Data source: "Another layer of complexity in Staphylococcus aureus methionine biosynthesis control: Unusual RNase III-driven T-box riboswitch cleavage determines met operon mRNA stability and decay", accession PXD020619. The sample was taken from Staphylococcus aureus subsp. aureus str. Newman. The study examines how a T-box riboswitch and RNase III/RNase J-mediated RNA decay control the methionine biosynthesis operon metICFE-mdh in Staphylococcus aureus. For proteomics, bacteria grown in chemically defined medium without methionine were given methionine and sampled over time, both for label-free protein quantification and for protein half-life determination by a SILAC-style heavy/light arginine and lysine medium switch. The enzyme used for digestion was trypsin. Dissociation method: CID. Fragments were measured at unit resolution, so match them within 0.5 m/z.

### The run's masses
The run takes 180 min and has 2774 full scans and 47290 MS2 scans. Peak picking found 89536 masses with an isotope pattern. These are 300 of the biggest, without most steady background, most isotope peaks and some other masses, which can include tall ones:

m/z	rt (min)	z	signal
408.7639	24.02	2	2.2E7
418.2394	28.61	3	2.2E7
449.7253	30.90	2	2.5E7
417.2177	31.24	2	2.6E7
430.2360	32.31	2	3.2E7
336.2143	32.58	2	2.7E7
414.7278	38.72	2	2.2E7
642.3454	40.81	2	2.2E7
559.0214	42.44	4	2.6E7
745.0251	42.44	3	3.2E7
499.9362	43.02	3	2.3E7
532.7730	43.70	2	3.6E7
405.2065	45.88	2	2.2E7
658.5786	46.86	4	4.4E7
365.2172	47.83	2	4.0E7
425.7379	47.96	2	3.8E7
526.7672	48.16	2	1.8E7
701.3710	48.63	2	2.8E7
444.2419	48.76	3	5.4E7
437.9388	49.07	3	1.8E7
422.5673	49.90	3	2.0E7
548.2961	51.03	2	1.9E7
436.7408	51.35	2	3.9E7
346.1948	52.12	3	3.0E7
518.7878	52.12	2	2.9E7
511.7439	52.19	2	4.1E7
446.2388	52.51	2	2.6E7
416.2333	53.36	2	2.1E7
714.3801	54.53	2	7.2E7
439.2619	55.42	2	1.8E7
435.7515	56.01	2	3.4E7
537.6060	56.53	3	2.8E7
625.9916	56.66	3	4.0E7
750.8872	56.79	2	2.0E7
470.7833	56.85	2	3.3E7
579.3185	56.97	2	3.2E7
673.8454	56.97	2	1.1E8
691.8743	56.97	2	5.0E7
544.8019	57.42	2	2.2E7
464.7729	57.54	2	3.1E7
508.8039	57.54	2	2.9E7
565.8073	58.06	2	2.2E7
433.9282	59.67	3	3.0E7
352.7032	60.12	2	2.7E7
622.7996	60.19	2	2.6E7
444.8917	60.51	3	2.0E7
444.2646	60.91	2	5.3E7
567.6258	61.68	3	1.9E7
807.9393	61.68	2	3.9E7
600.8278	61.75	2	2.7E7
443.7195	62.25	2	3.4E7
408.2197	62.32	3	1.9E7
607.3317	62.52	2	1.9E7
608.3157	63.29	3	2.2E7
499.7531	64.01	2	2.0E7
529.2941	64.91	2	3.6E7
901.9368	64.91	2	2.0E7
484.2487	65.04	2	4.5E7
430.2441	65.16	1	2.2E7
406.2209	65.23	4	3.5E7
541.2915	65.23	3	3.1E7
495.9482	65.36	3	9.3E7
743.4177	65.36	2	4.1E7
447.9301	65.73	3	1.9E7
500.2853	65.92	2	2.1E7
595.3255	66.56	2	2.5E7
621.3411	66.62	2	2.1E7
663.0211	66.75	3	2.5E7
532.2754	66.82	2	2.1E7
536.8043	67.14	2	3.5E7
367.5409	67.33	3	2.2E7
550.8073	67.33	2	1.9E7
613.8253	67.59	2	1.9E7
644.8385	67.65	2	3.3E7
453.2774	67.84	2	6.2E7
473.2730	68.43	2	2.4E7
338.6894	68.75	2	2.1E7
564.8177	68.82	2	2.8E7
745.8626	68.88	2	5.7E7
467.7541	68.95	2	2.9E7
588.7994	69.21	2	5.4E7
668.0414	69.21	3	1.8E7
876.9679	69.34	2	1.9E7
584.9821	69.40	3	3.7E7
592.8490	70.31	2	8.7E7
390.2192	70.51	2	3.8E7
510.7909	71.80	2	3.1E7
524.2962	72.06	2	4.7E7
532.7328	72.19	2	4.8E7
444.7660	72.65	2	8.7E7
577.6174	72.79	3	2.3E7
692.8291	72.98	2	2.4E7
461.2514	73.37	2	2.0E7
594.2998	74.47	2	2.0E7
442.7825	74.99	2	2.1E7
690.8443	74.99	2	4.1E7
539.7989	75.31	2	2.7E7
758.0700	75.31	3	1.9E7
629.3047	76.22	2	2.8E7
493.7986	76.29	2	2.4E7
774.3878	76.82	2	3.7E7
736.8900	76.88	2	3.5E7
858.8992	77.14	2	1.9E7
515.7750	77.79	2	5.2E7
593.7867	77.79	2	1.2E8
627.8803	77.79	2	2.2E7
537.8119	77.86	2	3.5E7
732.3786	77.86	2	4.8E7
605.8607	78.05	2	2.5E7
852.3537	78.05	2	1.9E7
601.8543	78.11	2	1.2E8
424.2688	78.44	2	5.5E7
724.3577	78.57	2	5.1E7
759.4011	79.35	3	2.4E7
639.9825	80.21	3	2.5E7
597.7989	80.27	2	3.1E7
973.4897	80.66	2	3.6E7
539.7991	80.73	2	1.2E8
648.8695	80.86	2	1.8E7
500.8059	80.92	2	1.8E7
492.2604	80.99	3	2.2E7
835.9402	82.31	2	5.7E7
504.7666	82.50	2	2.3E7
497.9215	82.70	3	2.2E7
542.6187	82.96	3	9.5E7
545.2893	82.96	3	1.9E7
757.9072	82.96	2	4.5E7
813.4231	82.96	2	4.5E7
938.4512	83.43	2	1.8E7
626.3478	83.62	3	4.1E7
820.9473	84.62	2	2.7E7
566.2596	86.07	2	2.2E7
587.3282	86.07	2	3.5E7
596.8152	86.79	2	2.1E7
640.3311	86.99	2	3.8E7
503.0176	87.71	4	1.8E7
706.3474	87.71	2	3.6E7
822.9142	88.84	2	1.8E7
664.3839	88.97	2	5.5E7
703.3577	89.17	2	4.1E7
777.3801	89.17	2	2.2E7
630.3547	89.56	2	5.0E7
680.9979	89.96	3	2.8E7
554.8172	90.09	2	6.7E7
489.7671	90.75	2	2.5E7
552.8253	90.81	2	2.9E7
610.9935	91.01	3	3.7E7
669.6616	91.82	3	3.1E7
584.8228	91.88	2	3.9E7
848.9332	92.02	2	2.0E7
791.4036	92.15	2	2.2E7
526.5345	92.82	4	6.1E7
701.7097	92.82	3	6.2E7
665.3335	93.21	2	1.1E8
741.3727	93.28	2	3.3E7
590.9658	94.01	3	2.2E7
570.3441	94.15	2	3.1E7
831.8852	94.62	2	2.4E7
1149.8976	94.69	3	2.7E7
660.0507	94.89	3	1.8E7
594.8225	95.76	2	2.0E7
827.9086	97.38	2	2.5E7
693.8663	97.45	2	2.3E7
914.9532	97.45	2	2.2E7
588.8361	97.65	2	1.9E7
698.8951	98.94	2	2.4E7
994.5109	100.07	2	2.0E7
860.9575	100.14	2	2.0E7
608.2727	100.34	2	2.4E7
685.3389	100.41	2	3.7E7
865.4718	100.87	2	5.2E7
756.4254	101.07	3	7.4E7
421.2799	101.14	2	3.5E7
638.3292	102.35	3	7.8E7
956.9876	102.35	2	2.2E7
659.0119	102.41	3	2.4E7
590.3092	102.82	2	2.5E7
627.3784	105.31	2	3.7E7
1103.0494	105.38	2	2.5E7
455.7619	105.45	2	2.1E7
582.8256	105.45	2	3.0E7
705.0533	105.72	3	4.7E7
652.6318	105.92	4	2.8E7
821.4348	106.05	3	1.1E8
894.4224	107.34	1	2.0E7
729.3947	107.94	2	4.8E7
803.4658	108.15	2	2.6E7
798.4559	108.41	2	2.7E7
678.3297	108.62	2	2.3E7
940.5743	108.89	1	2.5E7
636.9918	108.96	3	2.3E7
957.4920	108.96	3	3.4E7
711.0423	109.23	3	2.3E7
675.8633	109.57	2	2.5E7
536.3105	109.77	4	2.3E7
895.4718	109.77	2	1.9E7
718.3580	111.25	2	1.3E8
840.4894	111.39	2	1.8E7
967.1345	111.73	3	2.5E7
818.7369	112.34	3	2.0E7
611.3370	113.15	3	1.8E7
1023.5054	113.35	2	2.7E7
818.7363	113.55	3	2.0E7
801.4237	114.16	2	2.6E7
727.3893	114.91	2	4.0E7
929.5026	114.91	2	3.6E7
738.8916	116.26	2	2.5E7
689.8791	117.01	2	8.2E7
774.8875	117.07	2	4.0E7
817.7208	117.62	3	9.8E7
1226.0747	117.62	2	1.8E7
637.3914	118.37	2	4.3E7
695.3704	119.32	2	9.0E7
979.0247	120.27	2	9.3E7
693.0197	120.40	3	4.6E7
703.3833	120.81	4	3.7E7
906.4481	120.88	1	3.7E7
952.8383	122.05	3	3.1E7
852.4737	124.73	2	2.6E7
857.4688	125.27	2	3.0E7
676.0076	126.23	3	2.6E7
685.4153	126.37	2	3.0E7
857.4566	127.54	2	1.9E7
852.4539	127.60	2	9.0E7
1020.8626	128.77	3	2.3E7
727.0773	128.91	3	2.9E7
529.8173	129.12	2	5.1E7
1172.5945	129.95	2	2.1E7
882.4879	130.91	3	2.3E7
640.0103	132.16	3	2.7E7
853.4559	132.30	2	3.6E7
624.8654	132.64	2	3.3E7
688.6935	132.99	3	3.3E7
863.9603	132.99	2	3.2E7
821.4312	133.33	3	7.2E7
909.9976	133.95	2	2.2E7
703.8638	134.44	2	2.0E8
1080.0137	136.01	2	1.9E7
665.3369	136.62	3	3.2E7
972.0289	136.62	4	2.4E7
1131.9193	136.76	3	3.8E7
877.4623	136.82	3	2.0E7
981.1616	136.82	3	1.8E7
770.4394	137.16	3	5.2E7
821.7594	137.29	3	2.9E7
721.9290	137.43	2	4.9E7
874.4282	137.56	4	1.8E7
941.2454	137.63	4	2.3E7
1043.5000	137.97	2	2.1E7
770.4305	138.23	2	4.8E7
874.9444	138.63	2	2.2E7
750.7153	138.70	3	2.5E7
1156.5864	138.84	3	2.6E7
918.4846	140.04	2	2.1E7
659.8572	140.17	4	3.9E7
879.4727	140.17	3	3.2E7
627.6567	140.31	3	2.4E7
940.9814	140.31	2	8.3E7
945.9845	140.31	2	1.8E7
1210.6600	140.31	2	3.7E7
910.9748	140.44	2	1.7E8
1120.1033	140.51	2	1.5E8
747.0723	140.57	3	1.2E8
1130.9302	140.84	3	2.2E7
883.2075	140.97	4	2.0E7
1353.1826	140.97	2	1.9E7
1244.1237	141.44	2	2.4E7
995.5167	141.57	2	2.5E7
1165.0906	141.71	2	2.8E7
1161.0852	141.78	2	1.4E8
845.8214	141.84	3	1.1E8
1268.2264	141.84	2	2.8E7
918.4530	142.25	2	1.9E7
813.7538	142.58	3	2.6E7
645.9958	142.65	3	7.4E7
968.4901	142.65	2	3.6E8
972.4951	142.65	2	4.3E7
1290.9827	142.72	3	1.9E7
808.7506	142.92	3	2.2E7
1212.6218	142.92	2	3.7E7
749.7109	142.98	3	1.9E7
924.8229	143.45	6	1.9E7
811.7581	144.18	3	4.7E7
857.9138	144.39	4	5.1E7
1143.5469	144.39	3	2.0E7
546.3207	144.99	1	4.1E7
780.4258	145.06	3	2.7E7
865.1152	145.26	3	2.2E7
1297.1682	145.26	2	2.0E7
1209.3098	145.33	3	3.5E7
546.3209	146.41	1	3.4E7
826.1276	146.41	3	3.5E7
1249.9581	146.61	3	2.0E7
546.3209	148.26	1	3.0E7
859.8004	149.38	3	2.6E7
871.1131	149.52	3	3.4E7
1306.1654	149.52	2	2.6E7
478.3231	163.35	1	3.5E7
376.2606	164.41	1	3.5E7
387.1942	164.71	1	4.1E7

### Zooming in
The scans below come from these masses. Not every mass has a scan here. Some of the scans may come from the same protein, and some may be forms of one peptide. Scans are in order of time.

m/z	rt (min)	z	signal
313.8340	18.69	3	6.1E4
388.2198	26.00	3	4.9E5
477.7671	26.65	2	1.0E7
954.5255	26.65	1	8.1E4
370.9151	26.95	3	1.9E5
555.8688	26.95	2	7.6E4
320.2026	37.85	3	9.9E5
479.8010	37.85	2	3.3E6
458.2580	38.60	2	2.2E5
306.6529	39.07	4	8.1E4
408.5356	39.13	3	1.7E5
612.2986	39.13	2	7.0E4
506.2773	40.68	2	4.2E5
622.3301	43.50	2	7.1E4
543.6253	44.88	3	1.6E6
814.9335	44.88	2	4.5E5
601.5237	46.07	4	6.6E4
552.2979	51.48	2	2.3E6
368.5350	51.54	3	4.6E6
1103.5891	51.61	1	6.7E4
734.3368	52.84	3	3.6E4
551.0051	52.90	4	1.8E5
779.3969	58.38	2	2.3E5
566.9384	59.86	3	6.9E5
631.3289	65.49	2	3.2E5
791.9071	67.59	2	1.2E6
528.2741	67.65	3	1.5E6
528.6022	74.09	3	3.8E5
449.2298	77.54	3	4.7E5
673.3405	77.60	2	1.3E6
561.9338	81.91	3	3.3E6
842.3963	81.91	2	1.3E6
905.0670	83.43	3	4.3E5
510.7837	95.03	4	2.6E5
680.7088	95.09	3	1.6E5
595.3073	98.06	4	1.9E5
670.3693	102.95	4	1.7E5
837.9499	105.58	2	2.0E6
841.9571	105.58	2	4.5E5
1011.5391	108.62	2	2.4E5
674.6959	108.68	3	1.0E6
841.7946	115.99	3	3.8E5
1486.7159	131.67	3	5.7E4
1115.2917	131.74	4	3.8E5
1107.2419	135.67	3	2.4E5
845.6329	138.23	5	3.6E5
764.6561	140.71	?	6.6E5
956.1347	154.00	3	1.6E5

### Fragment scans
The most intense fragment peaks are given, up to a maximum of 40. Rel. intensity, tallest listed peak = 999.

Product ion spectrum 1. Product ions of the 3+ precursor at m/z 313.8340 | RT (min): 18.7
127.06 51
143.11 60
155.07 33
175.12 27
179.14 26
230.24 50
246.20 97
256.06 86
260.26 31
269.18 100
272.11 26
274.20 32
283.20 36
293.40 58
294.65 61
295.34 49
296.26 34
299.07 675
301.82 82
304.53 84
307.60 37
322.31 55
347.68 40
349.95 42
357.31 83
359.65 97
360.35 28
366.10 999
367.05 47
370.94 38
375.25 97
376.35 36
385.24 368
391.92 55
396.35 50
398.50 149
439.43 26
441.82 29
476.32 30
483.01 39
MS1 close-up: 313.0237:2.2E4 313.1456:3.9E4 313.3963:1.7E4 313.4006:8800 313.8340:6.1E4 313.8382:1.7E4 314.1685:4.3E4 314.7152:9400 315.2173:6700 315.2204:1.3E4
Peptide matches:
* GIHEGAEVK: firm
From: Putative formate dehydrogenase SAV2309 (SAV2309, Q931G2) (or a close relative)
Assignments: 246.20 = y2 | 375.25 = y3 | 385.24 = y7^2 | 357.31 = y3-H2O | 143.11 = a2 | 376.35 = y3 iso1

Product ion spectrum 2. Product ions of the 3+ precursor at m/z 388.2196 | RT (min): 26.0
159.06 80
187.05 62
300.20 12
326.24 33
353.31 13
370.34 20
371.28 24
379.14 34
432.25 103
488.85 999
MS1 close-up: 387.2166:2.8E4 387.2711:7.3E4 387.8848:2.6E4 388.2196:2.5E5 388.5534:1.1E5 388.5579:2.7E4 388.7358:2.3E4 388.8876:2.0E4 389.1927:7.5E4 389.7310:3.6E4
Peptide matches:
* SVIGR(+10)PETQR(+10): tentative
From: Large ribosomal subunit protein uL30 (rpmD, A6QJ74), if the peptide is right
Assignments: 432.25 = y7^2 | 488.85 = y8^2 | 326.24 = y8^3 | 187.05 = b2 | 300.20 = b3 | 159.06 = a2

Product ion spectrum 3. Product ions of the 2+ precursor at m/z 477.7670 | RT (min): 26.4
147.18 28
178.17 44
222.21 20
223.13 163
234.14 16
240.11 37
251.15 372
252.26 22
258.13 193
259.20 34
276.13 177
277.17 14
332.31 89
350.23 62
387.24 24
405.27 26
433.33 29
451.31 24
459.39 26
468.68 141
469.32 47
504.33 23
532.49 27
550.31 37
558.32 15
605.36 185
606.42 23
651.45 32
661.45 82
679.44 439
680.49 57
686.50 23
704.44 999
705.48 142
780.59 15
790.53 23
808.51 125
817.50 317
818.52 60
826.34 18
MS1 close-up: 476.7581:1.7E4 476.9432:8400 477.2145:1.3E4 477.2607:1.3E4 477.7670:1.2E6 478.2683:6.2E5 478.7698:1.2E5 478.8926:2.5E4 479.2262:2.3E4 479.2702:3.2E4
Peptide matches:
* HLVTVEEK: firm
From: Large ribosomal subunit protein uL30 (rpmD, A6QJ74)
Assignments: 147.18 = y1 | 276.13 = y2 | 405.27 = y3 | 504.33 = y4 | 605.36 = y5 | 704.44 = y6 | 817.50 = y7 | 251.15 = b2 | 350.23 = b3 | 451.31 = b4 | 550.31 = b5 | 679.44 = b6 | 808.51 = b7 | 258.13 = y2-H2O | 387.24 = y3-H2O | 686.50 = y6-H2O | 332.31 = b3-H2O | 433.33 = b4-H2O | 532.49 = b5-H2O | 661.45 = b6-H2O | 790.53 = b7-H2O | 223.13 = a2 | 651.45 = a6 | 468.68 = precursor-H2O^2 | 606.42 = y5 iso1 | 680.49 = b6 iso1 | 705.48 = y6 iso1 | 818.52 = y7 iso1

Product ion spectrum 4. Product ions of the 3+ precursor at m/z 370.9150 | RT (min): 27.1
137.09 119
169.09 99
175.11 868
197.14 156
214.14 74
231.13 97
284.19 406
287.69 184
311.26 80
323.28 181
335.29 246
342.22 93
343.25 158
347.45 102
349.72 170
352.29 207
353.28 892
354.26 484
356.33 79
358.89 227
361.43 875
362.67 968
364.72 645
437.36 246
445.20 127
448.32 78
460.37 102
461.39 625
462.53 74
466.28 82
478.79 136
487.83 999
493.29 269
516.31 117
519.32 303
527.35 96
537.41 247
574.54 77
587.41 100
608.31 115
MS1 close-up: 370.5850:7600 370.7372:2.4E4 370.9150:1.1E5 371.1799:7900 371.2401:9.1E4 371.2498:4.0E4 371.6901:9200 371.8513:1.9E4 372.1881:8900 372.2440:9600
Peptide matches:
* K(+8)TVEALGLK(+8)K(+8): firm
From: Large ribosomal subunit protein uL30 (rpmD, A6QJ74)
Assignments: 461.39 = y4 | 574.54 = y5 | 287.69 = y5^2 | 323.28 = y6^2 | 437.36 = y8^2 | 487.83 = y9^2 | 169.09 = b3^2 | 466.28 = b4 | 537.41 = b5 | 137.09 = y1-H2O | 448.32 = b4-H2O | 478.79 = b9^2 or y9-H2O^2 | 462.53 = y4 iso1

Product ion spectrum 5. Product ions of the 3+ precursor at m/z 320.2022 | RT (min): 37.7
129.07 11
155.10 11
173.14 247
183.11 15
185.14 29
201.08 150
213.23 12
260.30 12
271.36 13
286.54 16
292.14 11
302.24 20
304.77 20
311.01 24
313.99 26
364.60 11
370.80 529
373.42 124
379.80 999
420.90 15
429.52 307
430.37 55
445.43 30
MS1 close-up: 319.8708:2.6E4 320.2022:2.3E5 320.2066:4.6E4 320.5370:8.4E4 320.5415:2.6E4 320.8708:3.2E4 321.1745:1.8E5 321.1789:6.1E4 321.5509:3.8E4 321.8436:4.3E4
Peptide matches:
* TVEALGLKK: good
From: Large ribosomal subunit protein uL30 (rpmD, A6QJ74)
Assignments: 445.43 = y4 | 379.80 = y7^2 | 429.52 = y8^2 | 370.80 = y7-H2O^2 | 173.14 = a2 | 302.24 = a3 | 201.08 = b2 or b4^2

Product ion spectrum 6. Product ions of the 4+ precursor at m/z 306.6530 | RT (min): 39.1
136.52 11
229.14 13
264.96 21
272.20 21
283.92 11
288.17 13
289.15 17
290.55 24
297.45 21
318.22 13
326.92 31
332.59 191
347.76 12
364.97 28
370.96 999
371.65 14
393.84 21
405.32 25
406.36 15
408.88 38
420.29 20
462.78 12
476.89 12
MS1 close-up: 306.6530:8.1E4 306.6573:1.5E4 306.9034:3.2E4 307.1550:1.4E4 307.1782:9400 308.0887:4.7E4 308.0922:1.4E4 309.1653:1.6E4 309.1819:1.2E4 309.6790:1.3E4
Peptide matches:
* IDWDREHPR: firm
From: Putative formate dehydrogenase SAV2309 (SAV2309, Q931G2) (or a close relative)
Assignments: 272.20 = y2 | 405.32 = y6^2 | 332.59 = y7^3 | 370.96 = y8^3

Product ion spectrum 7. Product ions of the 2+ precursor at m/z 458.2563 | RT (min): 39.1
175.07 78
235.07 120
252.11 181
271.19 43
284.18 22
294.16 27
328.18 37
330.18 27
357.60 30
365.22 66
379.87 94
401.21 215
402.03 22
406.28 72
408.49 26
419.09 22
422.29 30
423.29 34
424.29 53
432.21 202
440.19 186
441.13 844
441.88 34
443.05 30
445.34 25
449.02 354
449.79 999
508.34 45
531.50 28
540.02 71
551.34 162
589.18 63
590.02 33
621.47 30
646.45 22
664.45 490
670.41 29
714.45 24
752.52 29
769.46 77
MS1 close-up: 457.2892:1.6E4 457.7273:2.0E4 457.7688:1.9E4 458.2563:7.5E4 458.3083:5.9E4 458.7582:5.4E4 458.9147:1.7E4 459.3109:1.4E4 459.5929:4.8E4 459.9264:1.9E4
Peptide matches:
* NHLTFGVK: firm
From: nitric oxide dioxygenase (NWMN_0175, A0A0H3K6G1)
Assignments: 551.34 = y5 | 664.45 = y6 | 401.21 = y7^2 | 252.11 = b2 | 365.22 = b3 | 670.41 = b6 | 769.46 = b7 | 432.21 = y4-H2O | 646.45 = y6-H2O | 235.07 = b2-NH3 | 449.02 = precursor-H2O^2

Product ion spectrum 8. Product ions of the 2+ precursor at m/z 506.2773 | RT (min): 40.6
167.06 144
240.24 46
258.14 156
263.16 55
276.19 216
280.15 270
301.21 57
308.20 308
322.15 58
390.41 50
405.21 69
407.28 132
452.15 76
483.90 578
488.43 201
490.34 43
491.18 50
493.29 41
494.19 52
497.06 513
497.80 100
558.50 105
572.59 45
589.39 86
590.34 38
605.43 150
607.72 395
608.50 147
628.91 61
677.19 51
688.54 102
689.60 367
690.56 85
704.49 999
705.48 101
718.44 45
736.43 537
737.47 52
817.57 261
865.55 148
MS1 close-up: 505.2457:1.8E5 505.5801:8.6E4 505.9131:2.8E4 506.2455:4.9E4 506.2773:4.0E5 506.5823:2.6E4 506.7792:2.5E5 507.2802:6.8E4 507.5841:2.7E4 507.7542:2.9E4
Against scan 3, the neutral mass is about 57.02 Da heavier. Recurring here: scan 3's y2, y3, y5, y6 and y7. Shifted by that mass: that scan's b2 to 308.20, b3 to 407.28, b6 to 736.43, b7 to 865.55.
Peptide matches:
* (cam)-HLVTVEEK: fair
* H(cam)LVTVEEK: speculative
From: Large ribosomal subunit protein uL30 (rpmD, A6QJ74)
Assignments for the leading candidate: 276.19 = y2 | 405.21 = y3 | 605.43 = y5 | 704.49 = y6 | 817.57 = y7 | 308.20 = b2 | 407.28 = b3 | 736.43 = b6 | 865.55 = b7 | 258.14 = y2-H2O | 490.34 = b4-H2O | 589.39 = b5-H2O | 718.44 = b6-H2O | 167.06 = a1 | 280.15 = a2 | 497.06 = precursor-H2O^2 | 590.34 = b5-H2O iso1 | 705.48 = y6 iso1 | 737.47 = b6 iso1

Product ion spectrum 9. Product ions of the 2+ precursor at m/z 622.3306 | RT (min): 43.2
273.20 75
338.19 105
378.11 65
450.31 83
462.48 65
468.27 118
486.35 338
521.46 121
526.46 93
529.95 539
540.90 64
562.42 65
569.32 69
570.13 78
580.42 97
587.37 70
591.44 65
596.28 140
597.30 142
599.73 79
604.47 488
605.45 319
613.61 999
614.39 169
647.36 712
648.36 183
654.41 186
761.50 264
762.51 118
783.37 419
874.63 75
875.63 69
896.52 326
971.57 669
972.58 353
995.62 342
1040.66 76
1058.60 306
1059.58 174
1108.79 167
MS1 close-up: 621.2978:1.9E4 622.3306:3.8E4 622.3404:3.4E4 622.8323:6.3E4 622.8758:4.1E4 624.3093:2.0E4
Peptide matches:
* GKSPLNPNNFR: firm
From: Putative formate dehydrogenase SAV2309 (SAV2309, Q931G2) (or a close relative)
Assignments: 647.36 = y5 | 761.50 = y6 | 874.63 = y7 | 971.57 = y8 | 486.35 = y8^2 | 1058.60 = y9 | 529.95 = y9^2 | 273.20 = b3 | 597.30 = b6 | 1040.66 = y9-H2O | 580.42 = b6-NH3 | 526.46 = b10-H2O^2 | 569.32 = a6 | 613.61 = precursor-H2O^2 | 648.36 = y5 iso1 | 762.51 = y6 iso1 | 972.58 = y8 iso1 | 1059.58 = y9 iso1

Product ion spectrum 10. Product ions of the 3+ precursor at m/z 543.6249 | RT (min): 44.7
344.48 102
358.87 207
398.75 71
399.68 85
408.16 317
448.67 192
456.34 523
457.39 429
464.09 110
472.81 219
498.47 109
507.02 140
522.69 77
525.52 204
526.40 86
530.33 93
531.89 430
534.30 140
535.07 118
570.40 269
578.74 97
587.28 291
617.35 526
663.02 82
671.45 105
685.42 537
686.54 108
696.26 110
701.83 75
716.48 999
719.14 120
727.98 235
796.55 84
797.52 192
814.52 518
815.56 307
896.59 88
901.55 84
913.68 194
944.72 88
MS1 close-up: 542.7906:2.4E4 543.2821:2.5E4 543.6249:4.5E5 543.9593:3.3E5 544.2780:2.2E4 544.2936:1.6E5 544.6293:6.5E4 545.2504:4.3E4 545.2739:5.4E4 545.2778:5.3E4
Peptide matches:
* KTNSSVVVEDNPAIR: firm
From: Large ribosomal subunit protein uL30 (rpmD, A6QJ74)
Assignments: 456.34 = y4 | 570.40 = y5 | 685.42 = y6 | 814.52 = y7 | 507.02 = y9^2 | 617.35 = b6 | 716.48 = b7 | 358.87 = b7^2 | 472.81 = b9^2 | 530.33 = b10^2 | 587.28 = b11^2 | 671.45 = b13^2 | 727.98 = b14^2 | 398.75 = y7-H2O^2 | 719.14 = b14-H2O^2 | 408.16 = b8^2 or y7^2 | 797.52 = b8-H2O or y7-NH3 | 686.54 = y6 iso1

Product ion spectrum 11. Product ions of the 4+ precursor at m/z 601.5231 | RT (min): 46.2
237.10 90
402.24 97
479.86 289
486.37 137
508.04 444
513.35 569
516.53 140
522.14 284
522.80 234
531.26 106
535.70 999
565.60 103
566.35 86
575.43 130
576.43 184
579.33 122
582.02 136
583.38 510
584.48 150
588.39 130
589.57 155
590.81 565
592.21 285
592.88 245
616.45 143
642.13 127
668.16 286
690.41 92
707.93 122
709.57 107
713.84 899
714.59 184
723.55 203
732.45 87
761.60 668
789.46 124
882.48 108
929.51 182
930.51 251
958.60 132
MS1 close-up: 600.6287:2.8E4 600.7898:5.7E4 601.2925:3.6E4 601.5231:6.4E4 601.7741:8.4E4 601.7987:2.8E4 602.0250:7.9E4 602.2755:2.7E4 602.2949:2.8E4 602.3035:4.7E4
Peptide matches:
* TYHVDEHPSDTYPEDDKNIK: good
From: Ribonuclease BN (NWMN_1821, A0A0H3K978)
Assignments: 732.45 = y6 | 958.60 = y8 | 479.86 = y8^2 | 761.60 = y13^2 | 508.04 = y13^3 | 668.16 = y17^3 | 713.84 = y18^3 | 402.24 = b3 | 616.45 = b5 | 882.48 = b7 | 642.13 = b11^2 | 723.55 = b12^2 | 237.10 = a2

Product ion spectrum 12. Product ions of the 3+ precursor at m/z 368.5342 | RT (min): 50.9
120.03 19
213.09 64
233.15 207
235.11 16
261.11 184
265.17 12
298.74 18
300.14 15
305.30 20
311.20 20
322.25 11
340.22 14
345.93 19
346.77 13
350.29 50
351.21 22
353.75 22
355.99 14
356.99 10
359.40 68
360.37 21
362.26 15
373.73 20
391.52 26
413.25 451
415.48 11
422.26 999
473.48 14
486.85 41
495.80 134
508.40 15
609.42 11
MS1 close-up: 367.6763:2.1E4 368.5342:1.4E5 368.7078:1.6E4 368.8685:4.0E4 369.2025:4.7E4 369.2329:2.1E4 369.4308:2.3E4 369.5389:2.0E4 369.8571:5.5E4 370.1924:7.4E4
Peptide matches:
* IFPHTPYTK: good
* MEPILEMIK: speculative
From: Large ribosomal subunit protein uL16 (rplP, A6QJ85)
Assignments for the leading candidate: 305.30 = y5^2 | 373.73 = y6^2 | 422.26 = y7^2 | 495.80 = y8^2 | 261.11 = b2 | 413.25 = y7-H2O^2 | 486.85 = y8-H2O^2 | 233.15 = a2

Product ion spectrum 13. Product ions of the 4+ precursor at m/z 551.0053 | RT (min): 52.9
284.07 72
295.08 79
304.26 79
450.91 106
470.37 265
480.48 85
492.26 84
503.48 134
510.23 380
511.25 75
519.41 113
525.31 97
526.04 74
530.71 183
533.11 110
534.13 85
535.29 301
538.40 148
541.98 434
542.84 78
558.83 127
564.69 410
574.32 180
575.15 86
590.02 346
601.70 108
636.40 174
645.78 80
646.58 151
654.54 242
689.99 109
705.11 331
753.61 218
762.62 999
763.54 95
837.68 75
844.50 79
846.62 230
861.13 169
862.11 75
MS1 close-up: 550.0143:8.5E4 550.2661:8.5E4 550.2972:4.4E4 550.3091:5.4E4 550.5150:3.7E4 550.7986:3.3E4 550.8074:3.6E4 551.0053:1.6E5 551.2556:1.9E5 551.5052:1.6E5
Peptide matches:
* M(ox)M(ox)SQPADTEEGRIEQYKR: good
From: Uncharacterized hydrolase SAV2581 (SAV2581, Q99R57)
Assignments: 525.31 = y8^2 | 590.02 = y9^2 | 654.54 = y10^2 | 705.11 = y11^2 | 470.37 = y11^3 | 762.62 = y12^2 | 846.62 = y14^2 | 564.69 = y14^3 | 295.08 = b2 | 510.23 = b4 | 304.26 = b5^2 | 511.25 = b4 iso1

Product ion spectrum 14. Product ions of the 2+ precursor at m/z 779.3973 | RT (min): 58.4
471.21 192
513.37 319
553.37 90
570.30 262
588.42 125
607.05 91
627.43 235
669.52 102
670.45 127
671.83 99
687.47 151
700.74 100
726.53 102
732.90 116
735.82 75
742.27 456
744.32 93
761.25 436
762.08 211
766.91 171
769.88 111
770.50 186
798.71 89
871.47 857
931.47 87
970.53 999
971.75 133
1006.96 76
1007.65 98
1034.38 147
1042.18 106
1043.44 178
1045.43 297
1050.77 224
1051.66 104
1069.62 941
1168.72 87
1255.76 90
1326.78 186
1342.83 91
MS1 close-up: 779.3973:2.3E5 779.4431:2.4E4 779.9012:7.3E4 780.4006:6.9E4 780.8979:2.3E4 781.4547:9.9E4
Peptide matches: unidentified

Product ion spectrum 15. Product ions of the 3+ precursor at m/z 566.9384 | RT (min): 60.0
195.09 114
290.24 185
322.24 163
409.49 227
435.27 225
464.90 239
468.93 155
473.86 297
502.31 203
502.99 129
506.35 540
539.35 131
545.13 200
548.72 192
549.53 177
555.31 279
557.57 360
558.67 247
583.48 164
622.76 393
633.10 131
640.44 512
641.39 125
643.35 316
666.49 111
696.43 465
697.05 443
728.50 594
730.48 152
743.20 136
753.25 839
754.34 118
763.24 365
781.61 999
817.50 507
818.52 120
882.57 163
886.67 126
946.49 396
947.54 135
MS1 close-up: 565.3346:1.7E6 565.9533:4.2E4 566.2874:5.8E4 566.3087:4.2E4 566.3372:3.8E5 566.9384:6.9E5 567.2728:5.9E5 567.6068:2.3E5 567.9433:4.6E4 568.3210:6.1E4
Peptide matches:
* HGLFGAGIESSHAMER: firm
From: Uncharacterized protein (NWMN_1278, A0A0H3K8J2)
Assignments: 435.27 = y3 | 506.35 = y4 | 643.35 = y5 | 322.24 = y5^2 | 730.48 = y6 | 817.50 = y7 | 409.49 = y7^2 | 946.49 = y8 | 473.86 = y8^2 | 622.76 = y12^2 | 696.43 = y13^2 | 753.25 = y14^2 | 781.61 = y15^2 | 195.09 = b2 | 583.48 = b6 | 640.44 = b7 | 882.57 = b9 | 633.10 = b13^2 | 763.24 = b15^2 | 290.24 = b3-H2O | 464.90 = y8-H2O^2 or y13^3 | 641.39 = b7 iso1 | 818.52 = y7 iso1 | 947.54 = y8 iso1

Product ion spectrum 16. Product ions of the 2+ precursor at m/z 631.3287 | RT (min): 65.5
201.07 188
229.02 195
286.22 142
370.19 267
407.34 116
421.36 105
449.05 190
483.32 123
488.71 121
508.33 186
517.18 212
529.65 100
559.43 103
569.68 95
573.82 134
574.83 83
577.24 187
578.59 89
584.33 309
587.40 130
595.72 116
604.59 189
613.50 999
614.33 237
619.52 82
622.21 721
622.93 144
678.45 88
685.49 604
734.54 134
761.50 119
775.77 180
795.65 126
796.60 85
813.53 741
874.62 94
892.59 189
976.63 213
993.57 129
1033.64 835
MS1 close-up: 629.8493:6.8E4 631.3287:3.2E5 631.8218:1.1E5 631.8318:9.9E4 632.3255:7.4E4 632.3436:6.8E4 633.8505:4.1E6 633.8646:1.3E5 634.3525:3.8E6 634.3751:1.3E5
Peptide matches:
* DLGYQTTLTNK(+8): firm
From: Uncharacterized protein (NWMN_1278, A0A0H3K8J2)
Assignments: 370.19 = y3 | 483.32 = y4 | 584.33 = y5 | 685.49 = y6 | 813.53 = y7 | 407.34 = y7^2 | 976.63 = y8 | 1033.64 = y9 | 573.82 = y10^2 | 229.02 = b2 | 286.22 = b3 | 449.05 = b4 | 577.24 = b5 | 678.45 = b6 | 892.59 = b8 | 993.57 = b9 | 559.43 = b5-H2O | 761.50 = b7-H2O | 874.62 = b8-H2O | 201.07 = a2 | 421.36 = a4 | 622.21 = precursor-H2O^2

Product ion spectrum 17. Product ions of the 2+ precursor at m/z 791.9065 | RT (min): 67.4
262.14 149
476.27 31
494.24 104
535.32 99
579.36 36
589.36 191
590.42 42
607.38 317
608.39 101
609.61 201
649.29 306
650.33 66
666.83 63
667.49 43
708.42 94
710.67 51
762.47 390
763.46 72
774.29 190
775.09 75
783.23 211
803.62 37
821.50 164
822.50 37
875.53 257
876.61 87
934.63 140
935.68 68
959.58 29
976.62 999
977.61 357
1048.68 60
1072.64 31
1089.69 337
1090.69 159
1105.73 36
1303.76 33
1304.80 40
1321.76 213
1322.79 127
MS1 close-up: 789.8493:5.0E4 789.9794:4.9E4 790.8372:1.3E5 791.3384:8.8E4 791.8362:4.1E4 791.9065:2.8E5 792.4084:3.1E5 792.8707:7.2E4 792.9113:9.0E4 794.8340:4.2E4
Peptide matches:
* YSDKITLLNGTDSR: firm
From: Uncharacterized hydrolase SAV2581 (SAV2581, Q99R57)
Assignments: 262.14 = y2 | 535.32 = y5 | 649.29 = y6 | 762.47 = y7 | 875.53 = y8 | 976.62 = y9 | 1089.69 = y10 | 609.61 = y11^2 | 666.83 = y12^2 | 710.67 = y13^2 | 494.24 = b4 | 607.38 = b5 | 708.42 = b6 | 821.50 = b7 | 934.63 = b8 | 1048.68 = b9 | 1105.73 = b10 | 1321.76 = b12 | 959.58 = y9-NH3 | 1072.64 = y10-NH3 | 476.27 = b4-H2O | 589.36 = b5-H2O | 803.62 = b7-H2O | 1303.76 = b12-H2O | 1304.80 = b12-NH3 | 579.36 = a5 | 783.23 = precursor-H2O^2 | 608.39 = b5 iso1 | 650.33 = y6 iso1 | 763.46 = y7 iso1 | 822.50 = b7 iso1 | 876.61 = y8 iso1 | 935.68 = b8 iso1 | 977.61 = y9 iso1 | 1090.69 = y10 iso1 | 1322.79 = b12 iso1

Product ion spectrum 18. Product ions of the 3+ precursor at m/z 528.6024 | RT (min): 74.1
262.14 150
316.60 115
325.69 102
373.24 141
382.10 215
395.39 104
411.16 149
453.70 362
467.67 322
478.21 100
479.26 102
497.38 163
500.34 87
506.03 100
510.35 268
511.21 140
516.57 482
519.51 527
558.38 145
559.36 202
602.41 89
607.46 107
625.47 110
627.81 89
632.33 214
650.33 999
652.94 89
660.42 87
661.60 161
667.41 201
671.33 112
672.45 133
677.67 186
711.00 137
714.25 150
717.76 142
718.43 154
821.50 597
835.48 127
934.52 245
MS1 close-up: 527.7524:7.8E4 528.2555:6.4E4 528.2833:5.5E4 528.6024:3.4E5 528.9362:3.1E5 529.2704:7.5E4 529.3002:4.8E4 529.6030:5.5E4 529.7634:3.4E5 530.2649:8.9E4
Against scan 17, this peptide measures about 0.99 Da heavier. The peaks in common include that scan's b5, b7, b8, y2 and y13^2.
Peptide matches:
* YSDKITLLN(deam)GTDSR: good
From: Uncharacterized hydrolase SAV2581 (SAV2581, Q99R57)
Assignments: 262.14 = y2 | 478.21 = y4 | 650.33 = y6 | 325.69 = y6^2 | 382.10 = y7^2 | 667.41 = y12^2 | 711.00 = y13^2 | 607.46 = b5 | 821.50 = b7 | 411.16 = b7^2 | 934.52 = b8 | 467.67 = b8^2 | 632.33 = y6-H2O | 516.57 = b9-H2O^2 | 652.94 = b12-H2O^2

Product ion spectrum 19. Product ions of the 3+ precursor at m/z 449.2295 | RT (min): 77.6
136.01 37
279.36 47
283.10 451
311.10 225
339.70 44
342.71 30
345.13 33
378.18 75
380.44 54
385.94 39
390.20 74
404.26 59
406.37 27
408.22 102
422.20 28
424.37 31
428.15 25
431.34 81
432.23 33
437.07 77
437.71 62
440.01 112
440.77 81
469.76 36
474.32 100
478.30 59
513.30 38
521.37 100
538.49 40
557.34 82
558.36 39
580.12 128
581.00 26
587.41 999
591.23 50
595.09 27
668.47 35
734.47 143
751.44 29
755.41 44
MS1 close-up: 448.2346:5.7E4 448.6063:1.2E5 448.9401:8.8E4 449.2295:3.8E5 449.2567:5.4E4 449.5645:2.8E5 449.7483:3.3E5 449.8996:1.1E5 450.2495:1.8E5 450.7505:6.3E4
Peptide matches:
* HGPDALSFISSSK: good
From: a variant or close relative of Putative formate dehydrogenase SAV2309 (SAV2309, Q931G2)
Assignments: 408.22 = y4 | 521.37 = y5 | 668.47 = y6 | 755.41 = y7 | 378.18 = y7^2 | 478.30 = b5 | 591.23 = b6 | 339.70 = b7^2 | 469.76 = b9^2 | 513.30 = b10^2

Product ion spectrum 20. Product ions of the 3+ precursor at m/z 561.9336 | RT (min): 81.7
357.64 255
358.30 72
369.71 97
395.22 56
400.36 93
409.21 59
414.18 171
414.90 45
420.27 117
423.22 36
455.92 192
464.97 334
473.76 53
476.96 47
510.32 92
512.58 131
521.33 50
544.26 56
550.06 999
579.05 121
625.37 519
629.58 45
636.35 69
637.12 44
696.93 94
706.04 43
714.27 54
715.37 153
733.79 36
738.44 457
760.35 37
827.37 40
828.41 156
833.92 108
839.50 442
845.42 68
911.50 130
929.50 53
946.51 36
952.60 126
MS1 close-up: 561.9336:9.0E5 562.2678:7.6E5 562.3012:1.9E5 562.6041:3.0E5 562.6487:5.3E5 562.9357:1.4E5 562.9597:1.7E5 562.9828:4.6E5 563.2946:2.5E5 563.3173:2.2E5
Peptide matches:
* QYTHSDITLDDFTK: firm
From: Uncharacterized hydrolase SAV2581 (SAV2581, Q99R57)
Assignments: 395.22 = y3 | 510.32 = y4 | 625.37 = y5 | 738.44 = y6 | 369.71 = y6^2 | 839.50 = y7 | 420.27 = y7^2 | 952.60 = y8 | 476.96 = y8^2 | 696.93 = y12^2 | 845.42 = b7 | 423.22 = b7^2 | 946.51 = b8 | 473.76 = b8^2 | 714.27 = b6-H2O | 715.37 = b6-NH3 | 828.41 = b7-NH3 | 414.18 = b7-H2O^2 | 929.50 = b8-NH3 | 521.33 = b9-H2O^2 | 579.05 = b10-H2O^2 | 636.35 = b11-H2O^2 | 760.35 = b13-H2O^2 | 464.97 = y12^3 or b8-H2O^2

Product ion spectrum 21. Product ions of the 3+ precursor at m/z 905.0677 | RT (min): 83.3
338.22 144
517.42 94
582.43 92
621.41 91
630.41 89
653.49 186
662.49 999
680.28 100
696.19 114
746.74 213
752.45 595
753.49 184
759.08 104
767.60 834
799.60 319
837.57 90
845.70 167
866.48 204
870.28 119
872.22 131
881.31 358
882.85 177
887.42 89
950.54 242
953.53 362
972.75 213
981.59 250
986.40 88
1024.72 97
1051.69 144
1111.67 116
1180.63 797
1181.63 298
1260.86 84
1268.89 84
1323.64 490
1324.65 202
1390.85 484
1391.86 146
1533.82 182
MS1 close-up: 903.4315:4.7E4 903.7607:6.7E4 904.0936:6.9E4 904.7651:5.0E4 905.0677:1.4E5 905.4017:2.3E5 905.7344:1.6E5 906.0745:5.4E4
Peptide matches:
* RDYGESELTEPLPDSASNPDSDYR: firm
From: Uncharacterized hydrolase SAV2581 (SAV2581, Q99R57)
Assignments: 338.22 = y2 | 752.45 = y6 | 866.48 = y7 | 953.53 = y8 | 1024.72 = y9 | 1323.64 = y12 | 662.49 = y12^2 | 1533.82 = y14 | 767.60 = y14^2 | 882.85 = y16^2 | 621.41 = b5 | 837.57 = b7 | 950.54 = b8 | 1051.69 = b9 | 1180.63 = b10 | 1390.85 = b12 | 696.19 = b12^2 | 845.70 = b15^2 | 881.31 = b16^2 | 981.59 = b18^2 | 653.49 = y12-H2O^2 | 872.22 = b16-H2O^2 | 972.75 = b18-H2O^2 | 1111.67 = y10 or y20^2 | 753.49 = y6 iso1 | 1181.63 = b10 iso1 | 1324.65 = y12 iso1 | 1391.86 = b12 iso1

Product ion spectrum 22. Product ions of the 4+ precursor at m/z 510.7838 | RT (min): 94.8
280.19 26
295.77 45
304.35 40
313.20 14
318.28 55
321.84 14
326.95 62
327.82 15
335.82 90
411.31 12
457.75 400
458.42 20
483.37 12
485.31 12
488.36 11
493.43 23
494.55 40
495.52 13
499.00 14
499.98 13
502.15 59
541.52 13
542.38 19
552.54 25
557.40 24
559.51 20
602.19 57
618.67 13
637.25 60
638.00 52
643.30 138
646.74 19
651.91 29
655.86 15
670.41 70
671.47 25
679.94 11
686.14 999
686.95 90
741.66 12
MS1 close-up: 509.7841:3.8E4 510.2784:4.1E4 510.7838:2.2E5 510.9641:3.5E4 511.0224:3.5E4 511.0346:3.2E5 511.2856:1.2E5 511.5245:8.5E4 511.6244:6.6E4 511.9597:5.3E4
Peptide matches:
* IKNEGQPAVDAWLETLKK: firm
From: Oligopeptidase F (pepF, A0A0H3KGB8)
Assignments: 552.54 = y9^2 | 686.14 = y12^2 | 457.75 = y12^3 | 643.30 = y17^3 | 670.41 = b6 | 335.82 = b6^2 | 671.47 = b6 iso1

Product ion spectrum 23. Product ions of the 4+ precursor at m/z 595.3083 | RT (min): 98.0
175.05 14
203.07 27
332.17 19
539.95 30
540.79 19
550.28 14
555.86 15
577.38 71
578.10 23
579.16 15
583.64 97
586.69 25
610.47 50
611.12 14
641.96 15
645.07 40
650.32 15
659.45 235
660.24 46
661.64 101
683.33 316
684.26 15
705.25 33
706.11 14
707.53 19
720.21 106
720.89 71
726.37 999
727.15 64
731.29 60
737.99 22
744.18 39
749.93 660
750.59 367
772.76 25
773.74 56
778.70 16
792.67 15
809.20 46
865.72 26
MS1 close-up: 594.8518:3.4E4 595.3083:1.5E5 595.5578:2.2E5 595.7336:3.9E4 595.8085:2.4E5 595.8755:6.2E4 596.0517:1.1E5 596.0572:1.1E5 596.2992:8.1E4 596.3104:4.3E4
Peptide matches:
* MAEAFVLAHELGHAGHFTLAQK: firm
From: Oligopeptidase F (pepF, A0A0H3KGB8)
Assignments: 583.64 = y11^2 | 773.74 = y14^2 | 809.20 = y15^2 | 865.72 = y16^2 | 577.38 = y16^3 | 610.47 = y17^3 | 659.45 = y18^3 | 683.33 = y19^3 | 726.37 = y20^3 | 749.93 = y21^3 | 203.07 = b2 | 720.21 = y20-H2O^3

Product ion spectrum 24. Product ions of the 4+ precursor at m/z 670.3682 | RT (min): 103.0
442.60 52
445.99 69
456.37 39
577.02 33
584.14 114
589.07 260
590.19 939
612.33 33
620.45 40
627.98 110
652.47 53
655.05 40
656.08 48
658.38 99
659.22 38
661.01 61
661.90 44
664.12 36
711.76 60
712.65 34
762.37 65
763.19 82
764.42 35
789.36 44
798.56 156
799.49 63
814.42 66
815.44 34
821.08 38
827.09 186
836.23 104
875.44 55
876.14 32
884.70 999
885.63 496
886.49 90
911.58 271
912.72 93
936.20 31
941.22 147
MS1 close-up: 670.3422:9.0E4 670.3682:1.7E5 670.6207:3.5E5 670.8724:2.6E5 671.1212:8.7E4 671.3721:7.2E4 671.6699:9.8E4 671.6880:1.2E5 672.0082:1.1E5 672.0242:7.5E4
Peptide matches: none found

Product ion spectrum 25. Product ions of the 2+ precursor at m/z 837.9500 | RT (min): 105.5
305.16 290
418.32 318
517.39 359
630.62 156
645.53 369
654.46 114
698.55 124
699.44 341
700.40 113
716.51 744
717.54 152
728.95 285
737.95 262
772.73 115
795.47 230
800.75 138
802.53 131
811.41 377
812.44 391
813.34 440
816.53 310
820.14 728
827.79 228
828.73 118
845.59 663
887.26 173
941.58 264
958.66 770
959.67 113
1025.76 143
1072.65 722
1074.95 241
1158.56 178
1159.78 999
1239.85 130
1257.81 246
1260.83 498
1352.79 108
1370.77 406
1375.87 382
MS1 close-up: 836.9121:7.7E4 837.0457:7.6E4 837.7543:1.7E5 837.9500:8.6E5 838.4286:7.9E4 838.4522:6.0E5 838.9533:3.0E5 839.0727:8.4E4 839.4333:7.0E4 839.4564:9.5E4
Peptide matches:
* LSVDTSNIEAQVLSAK: firm
From: Oligopeptidase F (pepF, A0A0H3KGB8)
Assignments: 305.16 = y3 | 418.32 = y4 | 517.39 = y5 | 645.53 = y6 | 716.51 = y7 | 845.59 = y8 | 958.66 = y9 | 1072.65 = y10 | 1159.78 = y11 | 1260.83 = y12 | 1375.87 = y13 | 737.95 = y14^2 | 1158.56 = b11 | 1257.81 = b12 | 1370.77 = b13 | 698.55 = y7-H2O | 728.95 = y14-H2O^2 | 772.73 = y15-H2O^2 | 699.44 = b7-H2O | 812.44 = b8-H2O | 941.58 = b9-H2O | 1239.85 = b12-H2O | 1352.79 = b13-H2O | 802.53 = a8

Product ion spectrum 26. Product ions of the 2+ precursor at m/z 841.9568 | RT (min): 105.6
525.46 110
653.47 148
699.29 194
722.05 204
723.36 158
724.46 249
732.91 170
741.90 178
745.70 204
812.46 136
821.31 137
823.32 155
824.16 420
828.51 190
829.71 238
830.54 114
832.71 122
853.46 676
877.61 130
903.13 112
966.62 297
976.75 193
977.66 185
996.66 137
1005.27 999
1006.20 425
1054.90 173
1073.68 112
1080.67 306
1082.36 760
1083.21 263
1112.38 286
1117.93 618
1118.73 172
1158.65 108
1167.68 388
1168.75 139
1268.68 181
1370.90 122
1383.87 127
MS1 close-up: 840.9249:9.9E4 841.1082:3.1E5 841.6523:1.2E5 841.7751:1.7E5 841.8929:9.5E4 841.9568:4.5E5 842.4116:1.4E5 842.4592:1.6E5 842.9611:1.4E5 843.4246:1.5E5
Compared with scan 25, this peptide measures about 8.01 Da heavier. Recurring here: that scan's b11. Moved by the same mass: that scan's y5 to 525.46, y6 to 653.47, y7 to 724.46, y8 to 853.46, y9 to 966.62.
Peptide matches:
* LSVDTSNIEAQVLSAK(+8): firm
From: Oligopeptidase F (pepF, A0A0H3KGB8)
Assignments: 525.46 = y5 | 653.47 = y6 | 724.46 = y7 | 853.46 = y8 | 966.62 = y9 | 1080.67 = y10 | 1167.68 = y11 | 1268.68 = y12 | 1383.87 = y13 | 741.90 = y14^2 | 1158.65 = b11 | 699.29 = b7-H2O | 812.46 = b8-H2O | 1168.75 = y11 iso1

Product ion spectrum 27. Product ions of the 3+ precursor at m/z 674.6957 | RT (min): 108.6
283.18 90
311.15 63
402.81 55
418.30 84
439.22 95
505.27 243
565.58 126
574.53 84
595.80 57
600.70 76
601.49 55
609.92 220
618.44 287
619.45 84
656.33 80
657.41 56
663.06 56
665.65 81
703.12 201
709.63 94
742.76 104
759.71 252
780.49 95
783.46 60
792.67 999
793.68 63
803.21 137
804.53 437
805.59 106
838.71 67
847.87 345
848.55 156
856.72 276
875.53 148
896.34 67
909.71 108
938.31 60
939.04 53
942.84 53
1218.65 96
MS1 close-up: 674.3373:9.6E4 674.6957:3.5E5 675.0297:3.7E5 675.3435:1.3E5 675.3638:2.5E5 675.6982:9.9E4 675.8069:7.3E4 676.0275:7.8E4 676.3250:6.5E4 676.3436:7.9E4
Peptide matches:
* FYQPKPGTDLAWLSAVTK: firm
From: Putative formate dehydrogenase SAV2309 (SAV2309, Q931G2) (or a close relative)
Assignments: 418.30 = y4 | 505.27 = y5 | 618.44 = y6 | 804.53 = y7 | 402.81 = y7^2 | 875.53 = y8 | 792.67 = y15^2 | 856.72 = y16^2 | 311.15 = b2 | 439.22 = b3 | 574.53 = b10^2 | 1218.65 = b11 | 609.92 = b11^2 | 703.12 = b12^2 | 759.71 = b13^2 | 803.21 = b14^2 | 838.71 = b15^2 | 783.46 = y15-H2O^2 | 283.18 = a2 | 847.87 = y16-H2O^2 or y16-NH3^2 | 619.45 = y6 iso1 | 805.59 = y7 iso1

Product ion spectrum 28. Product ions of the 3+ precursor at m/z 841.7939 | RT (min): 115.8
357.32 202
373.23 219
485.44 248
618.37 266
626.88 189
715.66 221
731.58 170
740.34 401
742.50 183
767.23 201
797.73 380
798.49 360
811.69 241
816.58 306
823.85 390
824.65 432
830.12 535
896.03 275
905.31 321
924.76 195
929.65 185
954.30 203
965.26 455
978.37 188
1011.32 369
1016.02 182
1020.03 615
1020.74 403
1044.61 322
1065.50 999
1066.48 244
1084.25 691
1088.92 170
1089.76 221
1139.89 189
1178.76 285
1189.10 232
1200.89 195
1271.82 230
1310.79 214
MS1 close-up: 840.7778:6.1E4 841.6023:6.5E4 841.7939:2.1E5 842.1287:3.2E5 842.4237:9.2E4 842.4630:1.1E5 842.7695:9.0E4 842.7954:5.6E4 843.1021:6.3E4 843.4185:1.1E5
Peptide matches:
* KGGSVSPVELANIAGVDITTEQPLK: good
From: Oligopeptidase F (pepF, A0A0H3KGB8)
Assignments: 357.32 = y3 | 485.44 = y4 | 715.66 = y6 | 816.58 = y7 | 929.65 = y8 | 1044.61 = y9 | 1200.89 = y11 | 1271.82 = y12 | 626.88 = b13^2 | 740.34 = b16^2 | 905.31 = b19^2 | 1020.03 = b21^2 | 1084.25 = b22^2 | 1088.92 = y21-H2O^2 | 731.58 = b16-H2O^2 | 896.03 = b19-H2O^2 | 1011.32 = b21-H2O^2 | 1189.10 = b24^2 or y24-H2O^2

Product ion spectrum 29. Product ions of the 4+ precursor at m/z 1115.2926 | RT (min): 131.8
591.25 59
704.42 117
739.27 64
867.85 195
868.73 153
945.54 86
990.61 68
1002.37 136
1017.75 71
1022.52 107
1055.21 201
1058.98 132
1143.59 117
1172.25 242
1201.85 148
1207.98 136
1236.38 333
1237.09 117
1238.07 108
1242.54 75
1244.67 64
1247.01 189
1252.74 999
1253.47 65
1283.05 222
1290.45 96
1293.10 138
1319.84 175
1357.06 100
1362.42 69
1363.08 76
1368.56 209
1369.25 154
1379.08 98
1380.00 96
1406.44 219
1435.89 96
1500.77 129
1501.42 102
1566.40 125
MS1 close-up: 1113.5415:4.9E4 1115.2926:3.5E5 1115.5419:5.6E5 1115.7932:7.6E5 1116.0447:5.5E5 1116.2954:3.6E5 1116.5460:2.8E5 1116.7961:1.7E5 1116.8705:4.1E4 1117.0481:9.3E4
Peptide matches:
* GKEIYIPLNNDAMENGDLGAINLLTNSDVDQYTDTPSYKR: good
From: Putative formate dehydrogenase SAV2309 (SAV2309, Q931G2) (or a close relative)
Assignments: 945.54 = y16^2 | 1207.98 = y21^2 | 1236.38 = y22^2 | 1293.10 = y23^2 | 1379.08 = y25^2 | 1435.89 = y26^2 | 1252.74 = y34^3 | 591.25 = b5 | 704.42 = b6 | 1058.98 = b20^2 or y18^2 | 1172.25 = y20^2 or b22^2

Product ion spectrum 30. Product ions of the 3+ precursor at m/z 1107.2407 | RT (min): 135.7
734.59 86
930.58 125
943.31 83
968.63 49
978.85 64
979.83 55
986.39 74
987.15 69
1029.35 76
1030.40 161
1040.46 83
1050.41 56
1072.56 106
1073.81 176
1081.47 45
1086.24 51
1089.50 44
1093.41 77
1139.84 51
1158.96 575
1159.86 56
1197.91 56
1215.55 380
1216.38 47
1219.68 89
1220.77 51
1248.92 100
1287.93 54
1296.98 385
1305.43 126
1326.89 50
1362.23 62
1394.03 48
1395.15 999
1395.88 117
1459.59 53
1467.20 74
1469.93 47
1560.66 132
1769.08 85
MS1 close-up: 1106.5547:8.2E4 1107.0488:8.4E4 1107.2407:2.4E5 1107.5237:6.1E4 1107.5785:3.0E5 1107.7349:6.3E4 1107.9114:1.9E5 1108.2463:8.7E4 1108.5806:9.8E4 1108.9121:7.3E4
Peptide matches:
* SLSDEPVYILGSSSGSIVAMHVLKDYPEVVK: good
From: Uncharacterized hydrolase SAV2581 (SAV2581, Q99R57)
Assignments: 734.59 = y6 | 1326.89 = y11 | 943.31 = y17^2 | 1030.40 = y19^2 | 1073.81 = y20^2 | 1158.96 = y22^2 | 1215.55 = y23^2 | 1296.98 = y24^2 | 1395.15 = y26^2 | 930.58 = y26^3 | 1459.59 = y27^2 | 1560.66 = y29^2 | 1089.50 = a10 | 1072.56 = y9-H2O or y30-H2O^3

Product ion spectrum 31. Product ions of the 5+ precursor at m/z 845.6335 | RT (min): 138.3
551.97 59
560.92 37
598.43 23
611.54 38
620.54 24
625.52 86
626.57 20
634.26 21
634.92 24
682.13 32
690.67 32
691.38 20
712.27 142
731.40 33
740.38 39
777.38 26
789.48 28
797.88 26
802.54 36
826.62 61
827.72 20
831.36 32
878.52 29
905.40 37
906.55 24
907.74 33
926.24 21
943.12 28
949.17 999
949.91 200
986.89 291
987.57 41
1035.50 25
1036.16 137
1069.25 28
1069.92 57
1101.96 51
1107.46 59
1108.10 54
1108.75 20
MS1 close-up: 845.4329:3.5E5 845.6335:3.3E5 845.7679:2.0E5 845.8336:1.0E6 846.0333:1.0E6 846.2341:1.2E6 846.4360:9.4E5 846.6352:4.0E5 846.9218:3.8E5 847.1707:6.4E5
Peptide matches:
* IAFHEPPINTFLPDSTYWKDKNDDIVHQILTEGLEK: good
From: Uncharacterized hydrolase SAV2581 (SAV2581, Q99R57)
Assignments: 789.48 = y7 | 598.43 = b5 | 905.40 = b8 | 949.17 = y24^3 or b24^3 | 986.89 = y25^3 or b25^3 | 906.55 = b8 iso1

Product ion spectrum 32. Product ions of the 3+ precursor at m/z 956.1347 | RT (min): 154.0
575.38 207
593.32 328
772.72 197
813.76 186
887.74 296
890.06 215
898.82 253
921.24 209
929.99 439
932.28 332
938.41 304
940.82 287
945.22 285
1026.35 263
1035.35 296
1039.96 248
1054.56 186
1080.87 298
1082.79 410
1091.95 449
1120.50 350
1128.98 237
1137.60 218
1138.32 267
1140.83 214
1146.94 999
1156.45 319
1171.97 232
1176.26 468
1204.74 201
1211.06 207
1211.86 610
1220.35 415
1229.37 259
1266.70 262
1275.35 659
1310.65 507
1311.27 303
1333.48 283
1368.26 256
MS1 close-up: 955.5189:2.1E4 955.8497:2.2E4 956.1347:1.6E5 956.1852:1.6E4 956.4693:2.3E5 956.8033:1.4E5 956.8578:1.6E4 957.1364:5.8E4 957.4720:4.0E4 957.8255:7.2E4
Peptide matches:
* STIQYISDLVDEVEKLTDEIEQANN: good
From: Oligopeptidase F (pepF, A0A0H3KGB8)
Assignments: 932.28 = y8 | 593.32 = b5 | 1120.50 = b10 | 1146.94 = b20^2 | 1211.06 = b21^2 | 1275.35 = b22^2 | 1310.65 = b23^2 | 575.38 = y5 or b5-H2O | 1080.87 = y19^2 or b19-H2O^2 | 1137.60 = y20^2 or b20-H2O^2

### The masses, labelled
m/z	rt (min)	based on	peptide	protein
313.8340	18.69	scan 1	GIHEGAEVK	SAV2309 (or a close relative)
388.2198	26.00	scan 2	SVIGR(+10)PETQR(+10) (uncertain)	rpmD, if the peptide is right
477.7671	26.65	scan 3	HLVTVEEK	rpmD
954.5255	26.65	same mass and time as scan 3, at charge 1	HLVTVEEK	rpmD
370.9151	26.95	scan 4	K(+8)TVEALGLK(+8)K(+8)	rpmD
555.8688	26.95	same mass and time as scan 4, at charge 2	K(+8)TVEALGLK(+8)K(+8)	rpmD
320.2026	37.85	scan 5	TVEALGLKK	rpmD
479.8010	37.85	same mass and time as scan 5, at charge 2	TVEALGLKK	rpmD
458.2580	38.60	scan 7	NHLTFGVK	nitric oxide dioxygenase (A0A0H3K6G1)
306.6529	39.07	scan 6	IDWDREHPR	SAV2309 (or a close relative)
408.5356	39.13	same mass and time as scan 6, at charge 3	IDWDREHPR	SAV2309 (or a close relative)
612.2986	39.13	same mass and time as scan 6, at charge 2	IDWDREHPR	SAV2309 (or a close relative)
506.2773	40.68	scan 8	(cam)-HLVTVEEK (site uncertain)	rpmD
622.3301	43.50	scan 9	GKSPLNPNNFR	SAV2309 (or a close relative)
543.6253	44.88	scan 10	KTNSSVVVEDNPAIR	rpmD
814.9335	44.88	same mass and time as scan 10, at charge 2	KTNSSVVVEDNPAIR	rpmD
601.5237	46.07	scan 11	TYHVDEHPSDTYPEDDKNIK	Ribonuclease BN (A0A0H3K978)
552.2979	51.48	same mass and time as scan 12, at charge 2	IFPHTPYTK	rplP
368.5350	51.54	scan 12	IFPHTPYTK	rplP
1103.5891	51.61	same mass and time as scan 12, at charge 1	IFPHTPYTK	rplP
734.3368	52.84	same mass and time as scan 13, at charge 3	M(ox)M(ox)SQPADTEEGRIEQYKR	SAV2581
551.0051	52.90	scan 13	M(ox)M(ox)SQPADTEEGRIEQYKR	SAV2581
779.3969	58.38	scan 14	unlabelled	-
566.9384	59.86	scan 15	HGLFGAGIESSHAMER	Uncharacterized protein (A0A0H3K8J2)
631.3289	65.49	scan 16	DLGYQTTLTNK(+8)	Uncharacterized protein (A0A0H3K8J2)
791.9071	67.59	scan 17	YSDKITLLNGTDSR	SAV2581
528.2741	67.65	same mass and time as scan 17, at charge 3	YSDKITLLNGTDSR	SAV2581
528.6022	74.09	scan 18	YSDKITLLN(deam)GTDSR	SAV2581
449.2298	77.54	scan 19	HGPDALSFISSSK	a variant or close relative of SAV2309
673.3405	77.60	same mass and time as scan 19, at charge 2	HGPDALSFISSSK	a variant or close relative of SAV2309
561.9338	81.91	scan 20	QYTHSDITLDDFTK	SAV2581
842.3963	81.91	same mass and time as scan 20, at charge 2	QYTHSDITLDDFTK	SAV2581
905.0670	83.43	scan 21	RDYGESELTEPLPDSASNPDSDYR	SAV2581
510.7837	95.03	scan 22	IKNEGQPAVDAWLETLKK	pepF
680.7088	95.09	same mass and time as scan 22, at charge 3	IKNEGQPAVDAWLETLKK	pepF
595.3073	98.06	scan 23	MAEAFVLAHELGHAGHFTLAQK	pepF
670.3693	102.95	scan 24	unlabelled	-
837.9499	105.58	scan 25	LSVDTSNIEAQVLSAK	pepF
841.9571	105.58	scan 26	LSVDTSNIEAQVLSAK(+8)	pepF
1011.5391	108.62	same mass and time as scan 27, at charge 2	FYQPKPGTDLAWLSAVTK	SAV2309 (or a close relative)
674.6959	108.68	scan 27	FYQPKPGTDLAWLSAVTK	SAV2309 (or a close relative)
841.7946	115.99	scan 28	KGGSVSPVELANIAGVDITTEQPLK	pepF
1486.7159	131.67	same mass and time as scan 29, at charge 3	GKEIYIPLNNDAMENGDLGAINLLTNSDVDQYTDTPSYKR	SAV2309 (or a close relative)
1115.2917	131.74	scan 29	GKEIYIPLNNDAMENGDLGAINLLTNSDVDQYTDTPSYKR	SAV2309 (or a close relative)
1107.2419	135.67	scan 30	SLSDEPVYILGSSSGSIVAMHVLKDYPEVVK	SAV2581
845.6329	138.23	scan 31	IAFHEPPINTFLPDSTYWKDKNDDIVHQILTEGLEK	SAV2581
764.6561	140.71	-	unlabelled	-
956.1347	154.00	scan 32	STIQYISDLVDEVEKLTDEIEQANN	pepF

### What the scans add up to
- Scans 1, 6, 9, 19, 27 and 29: 6 peptides of Putative formate dehydrogenase SAV2309 (SAV2309, Q931G2) or of its close relatives.
- Scans 3, 4, 5, 8 and 10: 4 peptides of Large ribosomal subunit protein uL30 (rpmD, A6QJ74). These scans cover residues 21-44 and 52-59 of its 59 residues. Scan 2 may belong here too.
- Scans 13, 17, 18, 20, 21, 30 and 31: 6 peptides of Uncharacterized hydrolase SAV2581 (SAV2581, Q99R57). These scans cover residues 54-77, 91-121, 123-158, 176-193 and 204-231 of its 276 residues.
- Scans 15 and 16: 2 peptides of Uncharacterized protein (NWMN_1278, A0A0H3K8J2). These scans cover residues 34-44 and 306-321 of its 343 residues.
- Scans 22, 23, 25, 26, 28 and 32: 5 peptides of Oligopeptidase F (pepF, A0A0H3KGB8). These scans cover residues 82-97, 379-400 and 538-604 of its 604 residues.